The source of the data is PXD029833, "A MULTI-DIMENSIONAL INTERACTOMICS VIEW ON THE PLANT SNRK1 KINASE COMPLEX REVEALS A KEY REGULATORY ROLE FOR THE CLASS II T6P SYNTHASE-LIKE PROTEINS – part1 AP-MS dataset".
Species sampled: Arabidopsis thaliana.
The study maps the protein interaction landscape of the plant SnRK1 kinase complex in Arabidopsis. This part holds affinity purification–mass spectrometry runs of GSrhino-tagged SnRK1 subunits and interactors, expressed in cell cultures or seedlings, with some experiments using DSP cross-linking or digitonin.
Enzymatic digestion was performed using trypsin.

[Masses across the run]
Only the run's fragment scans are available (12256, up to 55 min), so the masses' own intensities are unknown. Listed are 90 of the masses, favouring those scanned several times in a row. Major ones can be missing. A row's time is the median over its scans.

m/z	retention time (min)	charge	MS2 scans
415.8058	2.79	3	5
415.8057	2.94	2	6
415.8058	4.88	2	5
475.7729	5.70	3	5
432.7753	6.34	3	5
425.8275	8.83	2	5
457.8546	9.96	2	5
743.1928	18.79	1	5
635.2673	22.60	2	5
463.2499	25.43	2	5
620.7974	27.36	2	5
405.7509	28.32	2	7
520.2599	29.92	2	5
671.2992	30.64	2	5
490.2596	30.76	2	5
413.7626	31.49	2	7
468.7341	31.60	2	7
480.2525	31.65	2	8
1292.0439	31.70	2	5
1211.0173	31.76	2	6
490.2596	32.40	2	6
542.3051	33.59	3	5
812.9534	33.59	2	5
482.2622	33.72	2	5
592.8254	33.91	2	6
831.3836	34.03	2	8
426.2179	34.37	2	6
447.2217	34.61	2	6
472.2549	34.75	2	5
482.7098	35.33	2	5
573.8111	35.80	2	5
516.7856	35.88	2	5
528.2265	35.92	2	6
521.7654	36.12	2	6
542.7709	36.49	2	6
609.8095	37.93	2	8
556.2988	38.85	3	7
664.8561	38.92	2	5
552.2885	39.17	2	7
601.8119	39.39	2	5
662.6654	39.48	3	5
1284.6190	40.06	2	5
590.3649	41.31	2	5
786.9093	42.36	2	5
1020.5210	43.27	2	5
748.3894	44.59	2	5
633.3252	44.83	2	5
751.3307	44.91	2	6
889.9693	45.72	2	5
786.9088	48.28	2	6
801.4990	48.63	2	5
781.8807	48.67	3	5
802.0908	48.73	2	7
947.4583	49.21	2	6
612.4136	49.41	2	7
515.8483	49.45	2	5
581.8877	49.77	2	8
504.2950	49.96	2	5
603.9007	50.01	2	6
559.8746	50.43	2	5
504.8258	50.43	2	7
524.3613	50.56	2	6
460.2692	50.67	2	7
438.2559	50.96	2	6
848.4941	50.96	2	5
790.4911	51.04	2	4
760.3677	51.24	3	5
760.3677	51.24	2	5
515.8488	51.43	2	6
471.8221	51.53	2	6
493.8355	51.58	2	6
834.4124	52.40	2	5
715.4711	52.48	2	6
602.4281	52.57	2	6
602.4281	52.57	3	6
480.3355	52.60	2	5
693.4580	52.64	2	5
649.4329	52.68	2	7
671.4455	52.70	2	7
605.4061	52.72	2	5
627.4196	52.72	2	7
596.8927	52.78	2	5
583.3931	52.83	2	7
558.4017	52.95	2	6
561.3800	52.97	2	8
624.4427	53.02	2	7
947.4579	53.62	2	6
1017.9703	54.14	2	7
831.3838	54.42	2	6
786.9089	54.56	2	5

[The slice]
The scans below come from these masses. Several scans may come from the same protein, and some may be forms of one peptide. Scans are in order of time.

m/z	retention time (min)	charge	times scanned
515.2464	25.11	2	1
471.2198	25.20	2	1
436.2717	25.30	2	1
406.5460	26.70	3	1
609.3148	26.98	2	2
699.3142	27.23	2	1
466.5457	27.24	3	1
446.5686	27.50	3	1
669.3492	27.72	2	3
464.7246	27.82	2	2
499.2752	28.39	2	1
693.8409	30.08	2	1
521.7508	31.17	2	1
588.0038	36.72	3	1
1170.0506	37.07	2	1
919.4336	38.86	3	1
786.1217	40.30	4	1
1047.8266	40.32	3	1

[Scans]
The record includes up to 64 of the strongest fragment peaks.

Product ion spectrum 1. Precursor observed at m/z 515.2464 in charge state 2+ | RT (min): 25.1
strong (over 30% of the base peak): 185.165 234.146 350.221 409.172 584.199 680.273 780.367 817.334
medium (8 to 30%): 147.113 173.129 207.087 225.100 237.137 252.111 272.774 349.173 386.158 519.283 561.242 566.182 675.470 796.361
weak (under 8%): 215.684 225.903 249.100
Possible sequences:
1. LVHSEDDSK (firm, 99%)
Marked peaks: 234.146 [y2], 680.273 [y6], 817.334 [y7], 409.172 [y7++], 350.221 [b3], 185.165 [a2], 349.173 [y3], 147.113 [y1], 225.100 [HS internal], 237.137 [VH internal], 207.087 [HS-H2O internal]

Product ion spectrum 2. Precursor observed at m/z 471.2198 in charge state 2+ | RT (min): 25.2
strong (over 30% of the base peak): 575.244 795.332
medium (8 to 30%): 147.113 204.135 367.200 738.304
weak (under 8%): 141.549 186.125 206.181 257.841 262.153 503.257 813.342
Possible sequences:
1. SRDTDYGK (fair, 70%)
Marked peaks: 575.244 [b5], 795.332 [b7], 367.200 [y3], 204.135 [y2], 738.304 [b6], 147.113 [y1], 186.125 [y2-H2O]

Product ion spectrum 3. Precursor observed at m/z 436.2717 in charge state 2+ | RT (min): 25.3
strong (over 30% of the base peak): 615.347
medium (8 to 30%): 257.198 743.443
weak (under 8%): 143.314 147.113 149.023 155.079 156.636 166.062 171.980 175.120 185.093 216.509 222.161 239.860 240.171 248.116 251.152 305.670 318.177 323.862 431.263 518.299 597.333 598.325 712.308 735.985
Possible sequences:
1. KKPSIGNK (firm, 99%)
Marked peaks: 615.347 [y6], 743.443 [y7], 257.198 [b2], 597.333 [y6-H2O], 318.177 [y3], 518.299 [y5], 240.171 [b2-NH3], 431.263 [y4], 598.325 [y6-NH3], 147.113 [y1], 185.093 [PS internal]

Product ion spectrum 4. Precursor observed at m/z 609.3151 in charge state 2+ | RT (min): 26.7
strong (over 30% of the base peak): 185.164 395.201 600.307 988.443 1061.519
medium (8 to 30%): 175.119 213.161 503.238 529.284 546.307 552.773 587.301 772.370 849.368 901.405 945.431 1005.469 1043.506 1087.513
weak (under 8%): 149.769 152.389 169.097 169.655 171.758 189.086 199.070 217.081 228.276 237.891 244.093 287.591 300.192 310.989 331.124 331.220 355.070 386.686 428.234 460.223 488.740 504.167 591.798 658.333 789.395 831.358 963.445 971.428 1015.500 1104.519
Possible sequences:
1. IVSENETNRR (firm, 99%)
Marked peaks: 988.443 [y8-NH3], 185.164 [a2], 600.307 [parent-H2O++], 395.201 [y6++], 1005.469 [y8], 213.161 [b2], 175.119 [y1], 772.370 [y6-NH3], 552.773 [y9++], 1087.513 [y9-NH3], 503.238 [y8++], 529.284 [y4-NH3], 901.405 [y7-NH3], 546.307 [y4], 1043.506 [b9], 300.192 [b3], 331.220 [y2], 217.081 [SE internal], 789.395 [y6], 428.234 [y3-NH3], 386.686 [y6-NH3++], 331.124 [SEN internal], 189.086 [SE-CO internal], 244.093 [EN internal], 199.070 [SE-H2O internal]

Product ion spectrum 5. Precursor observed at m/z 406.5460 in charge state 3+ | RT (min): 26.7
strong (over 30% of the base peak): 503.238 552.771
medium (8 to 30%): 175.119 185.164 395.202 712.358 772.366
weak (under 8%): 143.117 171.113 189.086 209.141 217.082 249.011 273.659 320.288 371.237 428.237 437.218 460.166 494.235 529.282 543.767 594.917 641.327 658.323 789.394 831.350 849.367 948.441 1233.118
The same neutral mass as scan 4, at another charge and at about the same time. Recurring here: that scan's y1, y6, y6++, y8++ and y9++.
Possible sequences:
1. IVSENETNRR (firm, 99%)
Marked peaks: 503.238 [y8++], 552.771 [y9++], 185.164 [a2], 395.202 [y6++], 772.366 [y6-NH3], 175.119 [y1], 529.282 [y4-NH3], 189.086 [SE-CO internal], 543.767 [y9-H2O++], 273.659 [y4++], 494.235 [y8-H2O++], 658.323 [y5-NH3], 428.237 [y3-NH3], 217.082 [SE internal], 789.394 [y6], 460.166 [SENE internal]

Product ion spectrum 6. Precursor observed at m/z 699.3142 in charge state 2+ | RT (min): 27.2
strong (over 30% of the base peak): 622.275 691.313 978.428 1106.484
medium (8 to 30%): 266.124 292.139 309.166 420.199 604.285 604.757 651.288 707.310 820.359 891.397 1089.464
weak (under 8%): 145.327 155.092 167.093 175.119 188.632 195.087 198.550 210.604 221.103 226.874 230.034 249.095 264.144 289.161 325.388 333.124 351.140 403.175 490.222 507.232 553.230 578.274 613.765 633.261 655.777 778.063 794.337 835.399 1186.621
Possible sequences:
1. PGHQSAESPSMNR (firm, 99%)
Marked peaks: 978.428 [b10], 1106.484 [y10], 622.275 [y11++], 691.313 [y6], 891.397 [b9], 292.139 [b3], 820.359 [y7], 604.285 [y5], 420.199 [b4], 1089.464 [y10-NH3], 266.124 [HQ internal], 707.310 [b7], 507.232 [b5], 195.087 [GH internal], 175.119 [y1], 794.337 [b8], 578.274 [b6], 613.765 [y11-NH3++], 289.161 [y2], 403.175 [b4-NH3], 264.144 [a3], 167.093 [GH-CO internal], 333.124 [SMN internal]

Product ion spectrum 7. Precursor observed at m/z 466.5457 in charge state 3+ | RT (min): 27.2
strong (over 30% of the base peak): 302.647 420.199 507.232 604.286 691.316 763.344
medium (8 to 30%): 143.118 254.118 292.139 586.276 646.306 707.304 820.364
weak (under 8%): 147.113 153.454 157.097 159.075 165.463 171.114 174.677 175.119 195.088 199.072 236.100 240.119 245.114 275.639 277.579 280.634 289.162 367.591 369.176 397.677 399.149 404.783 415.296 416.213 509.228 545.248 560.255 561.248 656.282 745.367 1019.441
Same neutral mass as scan 6, in a different charge state and at about the same time. The peaks in common include that scan's b4, b5, b7, y1, y2, y5, y6 and y7.
Possible sequences:
1. PGHQSAESPSMNR (firm, 99%)
Marked peaks: 604.286 [y5], 507.232 [b5], 302.647 [y5++], 691.316 [y6], 420.199 [b4], 820.364 [y7], 254.118 [b5++], 707.304 [b7], 586.276 [y5-H2O], 292.139 [b3], 560.255 [b6-H2O], 245.114 [b5-H2O++], 397.677 [b8++], 280.634 [b6-H2O++], 175.119 [y1], 289.162 [y2], 195.088 [GH internal], 561.248 [b6-NH3], 159.075 [SA internal]

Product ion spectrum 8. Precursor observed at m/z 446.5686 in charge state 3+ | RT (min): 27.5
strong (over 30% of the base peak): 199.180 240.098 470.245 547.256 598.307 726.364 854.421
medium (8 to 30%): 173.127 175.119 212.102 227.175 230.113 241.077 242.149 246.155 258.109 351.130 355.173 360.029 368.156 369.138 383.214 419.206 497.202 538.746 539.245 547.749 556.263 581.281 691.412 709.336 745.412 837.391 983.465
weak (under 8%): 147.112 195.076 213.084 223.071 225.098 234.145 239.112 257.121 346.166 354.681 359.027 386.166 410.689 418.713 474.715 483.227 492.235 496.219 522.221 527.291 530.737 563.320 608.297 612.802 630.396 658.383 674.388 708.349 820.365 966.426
Possible sequences:
1. LLQEQQQSHAR (firm, 99%)
Marked peaks: 547.256 [y9-H2O++], 470.245 [y4], 199.180 [a2], 854.421 [y7], 598.307 [y5], 726.364 [y6], 240.098 [QE-H2O internal], 983.465 [y8], 246.155 [y2], 383.214 [y3], 547.749 [y9-NH3++], 175.119 [y1], 709.336 [y6-NH3], 556.263 [y9++], 419.206 [y7-NH3++], 581.281 [y5-NH3], 227.175 [b2], 837.391 [y7-NH3], 355.173 [y6-NH3++], 368.156 [QEQ-H2O internal], 230.113 [QE-CO internal], 242.149 [LQ internal], 258.109 [QE internal], 483.227 [y8-H2O++], 492.235 [y8++], 418.713 [y7-H2O++], 966.426 [y8-NH3], 354.681 [y6-H2O++], 612.802 [y10++], 225.098 [SH internal], 386.166 [QEQ internal], 708.349 [y6-H2O]

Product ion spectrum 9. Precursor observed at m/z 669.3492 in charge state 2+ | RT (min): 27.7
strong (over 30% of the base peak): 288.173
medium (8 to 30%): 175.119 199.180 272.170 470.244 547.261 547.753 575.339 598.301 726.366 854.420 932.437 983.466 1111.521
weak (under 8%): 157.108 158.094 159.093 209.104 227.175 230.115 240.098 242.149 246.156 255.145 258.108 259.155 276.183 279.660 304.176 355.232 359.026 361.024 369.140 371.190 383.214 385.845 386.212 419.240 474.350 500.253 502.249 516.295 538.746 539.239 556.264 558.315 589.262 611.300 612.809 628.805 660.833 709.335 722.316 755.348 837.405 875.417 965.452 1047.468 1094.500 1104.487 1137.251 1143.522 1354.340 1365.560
Same neutral mass as scan 8, in a different charge state and at about the same time. The peaks in common include scan 8's y3, y4, y5, y6, y7, y8, y9++ and y10++.
Possible sequences:
1. LLQEQQQSHAR (firm, 99%)
Marked peaks: 983.466 [y8], 1111.521 [y9], 854.420 [y7], 726.366 [y6], 547.753 [y9-NH3++], 175.119 [y1], 199.180 [a2], 547.261 [y9-H2O++], 470.244 [y4], 598.301 [y5], 227.175 [b2], 1094.500 [y9-NH3], 383.214 [y3], 240.098 [QE-H2O internal], 556.264 [y9++], 246.156 [y2], 660.833 [parent-NH3++], 612.809 [y10++], 965.452 [y8-H2O], 837.405 [y7-NH3], 355.232 [b3], 709.335 [y6-NH3], 230.115 [QE-CO internal], 258.108 [QE internal], 242.149 [LQ internal], 158.094 [y1-NH3], 371.190 [LQE internal], 157.108 [y1-H2O], 209.104 [HA internal]

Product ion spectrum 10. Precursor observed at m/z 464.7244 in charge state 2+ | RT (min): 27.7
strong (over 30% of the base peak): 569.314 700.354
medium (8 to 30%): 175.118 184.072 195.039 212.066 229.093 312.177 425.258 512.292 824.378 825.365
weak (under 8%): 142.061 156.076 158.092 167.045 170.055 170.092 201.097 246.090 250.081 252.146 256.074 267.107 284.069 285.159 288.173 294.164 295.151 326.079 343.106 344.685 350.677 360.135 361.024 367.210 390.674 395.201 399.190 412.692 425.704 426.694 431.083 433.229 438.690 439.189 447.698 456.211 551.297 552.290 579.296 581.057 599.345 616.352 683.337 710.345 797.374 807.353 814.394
Possible sequences:
1. NNMGSLHR (firm, 99%)
Marked peaks: 569.314 [y5], 700.354 [y6], 229.093 [b2], 175.118 [y1], 512.292 [y4], 212.066 [b2-NH3], 312.177 [y2], 425.258 [y3], 201.097 [a2], 456.211 [parent-NH3++], 343.106 [b3-NH3], 797.374 [y7-NH3], 295.151 [y2-NH3], 552.290 [y5-NH3], 360.135 [b3], 814.394 [y7], 285.159 [y5++], 399.190 [y7-NH3++], 158.092 [y1-NH3], 246.090 [NM internal], 294.164 [y2-H2O], 395.201 [GSLH internal], 350.677 [y6++]

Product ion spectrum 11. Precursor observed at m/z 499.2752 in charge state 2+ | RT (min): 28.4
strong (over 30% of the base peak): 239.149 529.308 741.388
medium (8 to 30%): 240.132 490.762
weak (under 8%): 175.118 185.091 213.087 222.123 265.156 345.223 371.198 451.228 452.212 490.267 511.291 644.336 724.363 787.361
Possible sequences:
1. QKPDPSLGR (firm, 99%)
Marked peaks: 529.308 [y5], 741.388 [y7], 239.149 [b2-H2O], 240.132 [b2-NH3], 490.762 [parent-NH3++], 490.267 [parent-H2O++], 644.336 [y6], 452.212 [b4-NH3], 371.198 [y7++], 185.091 [PS internal], 213.087 [PD internal], 175.118 [y1], 265.156 [y5++], 451.228 [b4-H2O], 724.363 [y7-NH3], 345.223 [y3]

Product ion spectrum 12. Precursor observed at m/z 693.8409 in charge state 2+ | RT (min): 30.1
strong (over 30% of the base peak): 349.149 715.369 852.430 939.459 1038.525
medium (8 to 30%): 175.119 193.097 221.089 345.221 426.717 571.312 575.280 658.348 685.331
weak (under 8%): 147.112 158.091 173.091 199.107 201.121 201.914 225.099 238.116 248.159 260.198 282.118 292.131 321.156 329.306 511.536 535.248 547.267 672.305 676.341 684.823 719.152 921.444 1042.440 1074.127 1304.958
Possible sequences:
1. GYQVSHGSPEAVR (firm, 99%)
Marked peaks: 939.459 [y9], 715.369 [y7], 852.430 [y8], 349.149 [b3], 1038.525 [y10], 193.097 [a2], 175.119 [y1], 575.280 [y11-NH3++], 571.312 [y5], 221.089 [b2], 658.348 [y6], 345.221 [y3], 685.331 [parent-NH3++], 426.717 [y8++], 535.248 [b5], 225.099 [SH internal], 672.305 [b6], 921.444 [y9-H2O], 321.156 [a3], 282.118 [SHG internal], 158.091 [y1-NH3]

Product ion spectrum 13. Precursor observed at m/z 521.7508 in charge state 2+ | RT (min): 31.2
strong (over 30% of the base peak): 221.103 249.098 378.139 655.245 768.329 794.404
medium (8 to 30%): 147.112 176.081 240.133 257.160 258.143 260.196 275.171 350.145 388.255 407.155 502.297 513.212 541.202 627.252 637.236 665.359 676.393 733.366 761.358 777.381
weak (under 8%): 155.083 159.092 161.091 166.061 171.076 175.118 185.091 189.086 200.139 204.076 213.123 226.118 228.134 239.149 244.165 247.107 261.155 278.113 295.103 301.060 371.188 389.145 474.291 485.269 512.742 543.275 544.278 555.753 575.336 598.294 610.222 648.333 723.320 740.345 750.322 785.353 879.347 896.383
Possible sequences:
1. [-17.0265]-QHEYNLQK (firm, 99%)
Marked peaks: 249.098 [b2], 655.245 [b5], 378.139 [b3], 221.103 [a2], 768.329 [b6], 794.404 [y6], 258.143 [y2-NH3], 541.202 [b4], 147.112 [y1], 665.359 [y5], 502.297 [y4], 275.171 [y2], 257.160 [y2-H2O], 350.145 [a3], 407.155 [EYN internal], 627.252 [a5], 388.255 [y3], 513.212 [a4], 637.236 [b5-H2O], 777.381 [y6-NH3], 389.145 [EYN-H2O internal], 278.113 [YN internal], 200.139 [NL-CO internal], 896.383 [b7], 750.322 [b6-H2O], 648.333 [y5-NH3], 512.742 [parent-H2O++], 228.134 [NL internal], 485.269 [y4-NH3]

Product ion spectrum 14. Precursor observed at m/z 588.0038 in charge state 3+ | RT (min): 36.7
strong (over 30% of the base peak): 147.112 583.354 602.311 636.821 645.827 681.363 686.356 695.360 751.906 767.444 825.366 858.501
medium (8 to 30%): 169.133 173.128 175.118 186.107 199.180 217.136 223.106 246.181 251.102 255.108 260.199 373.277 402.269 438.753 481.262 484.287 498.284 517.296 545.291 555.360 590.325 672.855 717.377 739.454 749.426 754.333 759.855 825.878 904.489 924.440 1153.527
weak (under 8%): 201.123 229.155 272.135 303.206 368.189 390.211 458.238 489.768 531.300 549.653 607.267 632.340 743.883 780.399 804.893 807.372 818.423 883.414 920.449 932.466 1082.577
Possible sequences:
1. DRLVVPSHGQNSVLLK (firm, 99%)
Marked peaks: 583.354 [b5], 686.356 [b13-H2O++], 645.827 [b12++], 636.821 [b12-H2O++], 767.444 [b7], 858.501 [y8], 751.906 [b14++], 147.112 [y1], 602.311 [b11++], 695.360 [b13++], 260.199 [y2], 484.287 [b4], 749.426 [b7-H2O], 545.291 [b10++], 498.284 [y9++], 373.277 [y3], 555.360 [a5], 904.489 [b8], 481.262 [b9++], 255.108 [b2-NH3], 590.325 [y11++], 272.135 [b2], 489.768 [y9-NH3++], 368.189 [b3-NH3]

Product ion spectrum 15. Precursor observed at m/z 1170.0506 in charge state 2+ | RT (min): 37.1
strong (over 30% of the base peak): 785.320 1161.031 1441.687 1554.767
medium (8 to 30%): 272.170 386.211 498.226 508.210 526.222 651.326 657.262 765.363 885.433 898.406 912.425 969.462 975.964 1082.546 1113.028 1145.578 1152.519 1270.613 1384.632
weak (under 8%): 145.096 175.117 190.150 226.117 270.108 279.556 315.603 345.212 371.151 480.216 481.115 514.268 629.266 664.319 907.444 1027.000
Possible sequences:
1. DATTHMQIGNSTLGFNHQNPR (firm, 99%)
Marked peaks: 1161.031 [parent-H2O++], 1441.687 [y13], 1554.767 [y14], 785.320 [b7], 526.222 [b5], 657.262 [b6], 898.406 [b8], 969.462 [y8], 1270.613 [y11], 272.170 [y2], 498.226 [a5], 765.363 [y6], 386.211 [y3], 1082.546 [y9], 912.425 [y7], 975.964 [y17++], 651.326 [y5], 508.210 [b5-H2O], 514.268 [y4], 907.444 [y16++], 629.266 [b12++], 175.117 [y1], 371.151 [b4-H2O], 270.108 [b3-H2O]

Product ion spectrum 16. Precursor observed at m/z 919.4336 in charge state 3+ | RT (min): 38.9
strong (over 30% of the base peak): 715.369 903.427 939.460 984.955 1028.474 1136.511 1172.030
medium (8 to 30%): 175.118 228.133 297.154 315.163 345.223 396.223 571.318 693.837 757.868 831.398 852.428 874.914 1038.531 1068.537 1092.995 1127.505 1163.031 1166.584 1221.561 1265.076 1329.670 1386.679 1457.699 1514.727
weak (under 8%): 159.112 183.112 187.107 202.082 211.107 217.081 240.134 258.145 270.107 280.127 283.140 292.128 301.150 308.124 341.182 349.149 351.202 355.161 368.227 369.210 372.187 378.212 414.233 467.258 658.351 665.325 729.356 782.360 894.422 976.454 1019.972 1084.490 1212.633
Compared with scan 12, this peptide measures about 1369.61 Da heavier. The peaks in common include that scan's y1, y3, y5, y6, y7, y8, y9 and y10.
Possible sequences:
1. LNSVASESYGSFGAGYQVSHGSPEAVR (firm, 99%)
Marked peaks: 1172.030 [y23++], 1136.511 [y22++], 1028.474 [y20++], 903.427 [y18++], 939.460 [y9], 984.955 [y19++], 715.369 [y7], 297.154 [b3-H2O], 1514.727 [y15], 1092.995 [y21++], 1386.679 [y13], 757.868 [y15++], 852.428 [y8], 1038.531 [y10], 315.163 [b3], 228.133 [b2], 1265.076 [y25++], 571.318 [y5], 831.398 [y16++], 1166.584 [y11], 1221.561 [y24++], 874.914 [y17++], 1163.031 [y23-H2O++], 396.223 [b4-H2O], 1457.699 [y14], 693.837 [y13++], 175.118 [y1], 1127.505 [y22-H2O++], 345.223 [y3], 658.351 [y6], 372.187 [NSVA internal], 159.112 [SV-CO internal], 301.150 [NSV internal], 202.082 [NS internal], 283.140 [NSV-H2O internal], 211.107 [b2-NH3], 467.258 [b5-H2O], 187.107 [SV internal], 1019.972 [y20-NH3++], 1084.490 [b22-H2O++], 258.145 [SVA internal], 894.422 [y18-H2O++], 665.325 [y12++], 349.149 [GYQ internal], 292.128 [YQ internal], 414.233 [b4], 976.454 [y19-NH3++], 217.081 [SE internal], 729.356 [y14++], 308.124 [SYG internal], 240.134 [SVA-H2O internal]

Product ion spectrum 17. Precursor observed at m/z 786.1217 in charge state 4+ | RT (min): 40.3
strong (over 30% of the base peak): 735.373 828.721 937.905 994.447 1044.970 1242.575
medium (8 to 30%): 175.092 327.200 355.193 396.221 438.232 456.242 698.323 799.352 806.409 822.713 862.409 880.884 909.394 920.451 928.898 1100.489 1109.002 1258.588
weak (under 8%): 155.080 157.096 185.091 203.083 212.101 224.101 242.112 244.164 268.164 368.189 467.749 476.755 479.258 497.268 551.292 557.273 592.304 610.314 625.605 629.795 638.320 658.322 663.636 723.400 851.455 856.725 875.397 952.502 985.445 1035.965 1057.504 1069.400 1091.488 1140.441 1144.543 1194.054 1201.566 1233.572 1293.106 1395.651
Possible sequences:
1. MAPSGLTPGIQTLGGYSDHGGSHNAPSTFGAR (firm, 99%)
Marked peaks: 937.905 [y19++], 828.721 [y25+++], 1044.970 [y21++], 735.373 [y7], 994.447 [y20++], 1242.575 [y25++], 862.409 [y26+++], 698.323 [y14++], 909.394 [y18++], 1100.489 [y22-NH3++], 456.242 [PSGLT internal], 1109.002 [y22++], 806.409 [y8], 928.898 [y19-H2O++], 920.451 [y9], 799.352 [y16++], 880.884 [y17++], 1258.588 [y13], 355.193 [PSGL internal], 396.221 [PGIQ internal], 242.112 [PSG internal], 1194.054 [y24++], 1035.965 [y21-H2O++], 185.091 [PS internal], 629.795 [y13++], 1293.106 [y26++], 1395.651 [y14], 1201.566 [y12], 1057.504 [y10], 155.080 [PG internal], 1233.572 [y25-H2O++], 497.268 [PGIQT internal], 224.101 [PSG-H2O internal], 557.273 [b6], 268.164 [PGI internal], 368.189 [y7++], 638.320 [y6], 658.322 [b7], 203.083 [b2], 985.445 [y20-H2O++], 625.605 [y19+++], 157.096 [PS-CO internal], 1144.543 [y11], 551.292 [y5]

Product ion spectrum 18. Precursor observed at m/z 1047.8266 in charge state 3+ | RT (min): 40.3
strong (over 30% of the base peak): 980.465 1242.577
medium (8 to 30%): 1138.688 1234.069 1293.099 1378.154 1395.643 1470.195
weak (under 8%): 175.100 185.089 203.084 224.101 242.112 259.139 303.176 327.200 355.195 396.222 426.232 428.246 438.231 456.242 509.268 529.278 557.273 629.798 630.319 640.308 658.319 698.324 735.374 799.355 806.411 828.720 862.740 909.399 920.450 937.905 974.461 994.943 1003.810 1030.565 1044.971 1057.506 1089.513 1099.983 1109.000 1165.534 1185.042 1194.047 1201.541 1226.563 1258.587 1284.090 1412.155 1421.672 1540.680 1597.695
Same neutral mass as scan 17, at another charge and at about the same time. Recurring here: that scan's y16++, y18++, y19++, y21++, y22++, y24++, y25++ and y26++.
Possible sequences:
1. MAPSGLTPGIQTLGGYSDHGGSHNAPSTFGAR (firm, 99%)
Marked peaks: 1242.577 [y25++], 980.465 [y30+++], 1293.099 [y26++], 1234.069 [y25-NH3++], 1395.643 [y14], 1378.154 [y28++], 1470.195 [y30++], 937.905 [y19++], 735.374 [y7], 1109.000 [y22++], 355.195 [PSGL internal], 1194.047 [y24++], 456.242 [PSGLT internal], 1044.971 [y21++], 698.324 [y14++], 1421.672 [y29++], 1258.587 [y13], 1284.090 [y26-H2O++], 658.319 [b7], 242.112 [PSG internal], 920.450 [y9], 557.273 [b6], 806.411 [y8], 640.308 [b7-H2O], 1165.534 [y23++], 224.101 [PSG-H2O internal], 909.399 [y18++], 185.089 [PS internal], 1597.695 [y16], 1057.506 [y10], 396.222 [PGIQ internal], 529.278 [a6], 1185.042 [y24-H2O++], 203.084 [b2], 799.355 [y16++], 303.176 [y3], 629.798 [y13++]

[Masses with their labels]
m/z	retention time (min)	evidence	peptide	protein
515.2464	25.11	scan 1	LVHSEDDSK	hypothetical protein (A0A7G2DV77)
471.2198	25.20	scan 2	SRDTDYGK (uncertain)	RRM domain-containing protein (A0A5S9YFG5), if the peptide is right
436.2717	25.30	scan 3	KKPSIGNK	NAP1;1
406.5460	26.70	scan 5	IVSENETNRR	GYF domain-containing protein (F4I983)
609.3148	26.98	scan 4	IVSENETNRR	GYF domain-containing protein (F4I983)
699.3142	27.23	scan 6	PGHQSAESPSMNR	GYF domain-containing protein (F4I983)
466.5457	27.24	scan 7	PGHQSAESPSMNR	GYF domain-containing protein (F4I983)
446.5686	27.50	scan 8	LLQEQQQSHAR	GYF domain-containing protein (F4I983)
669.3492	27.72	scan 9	LLQEQQQSHAR	GYF domain-containing protein (F4I983)
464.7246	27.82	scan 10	NNMGSLHR	GYF domain-containing protein (F4I983)
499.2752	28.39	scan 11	QKPDPSLGR	GYF domain-containing protein (F4I983)
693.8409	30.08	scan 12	GYQVSHGSPEAVR	GYF domain-containing protein (F4I983)
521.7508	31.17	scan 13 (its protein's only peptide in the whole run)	[-17.0265]-QHEYNLQK	At2g45860 (O80833) (rests on one peptide)
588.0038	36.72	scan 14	DRLVVPSHGQNSVLLK	GYF domain-containing protein (F4I983)
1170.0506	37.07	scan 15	DATTHMQIGNSTLGFNHQNPR	GYF domain-containing protein (F4I983)
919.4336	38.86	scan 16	LNSVASESYGSFGAGYQVSHGSPEAVR	GYF domain-containing protein (F4I983)
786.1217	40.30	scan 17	MAPSGLTPGIQTLGGYSDHGGSHNAPSTFGAR	GYF domain-containing protein (F4I983)
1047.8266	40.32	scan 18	MAPSGLTPGIQTLGGYSDHGGSHNAPSTFGAR	GYF domain-containing protein (F4I983)

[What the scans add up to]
- Scans 4, 5, 6, 7, 8, 9, 10, 11, 12, 14, 15, 16, 17 and 18: 10 peptides of GYF domain-containing protein (At1g24300, F4I983). These scans cover residues 82-91, 285-293, 405-431, 836-846, 1084-1104, 1186-1198, 1205-1236, 1251-1258 and 1361-1376 of its 1495 residues.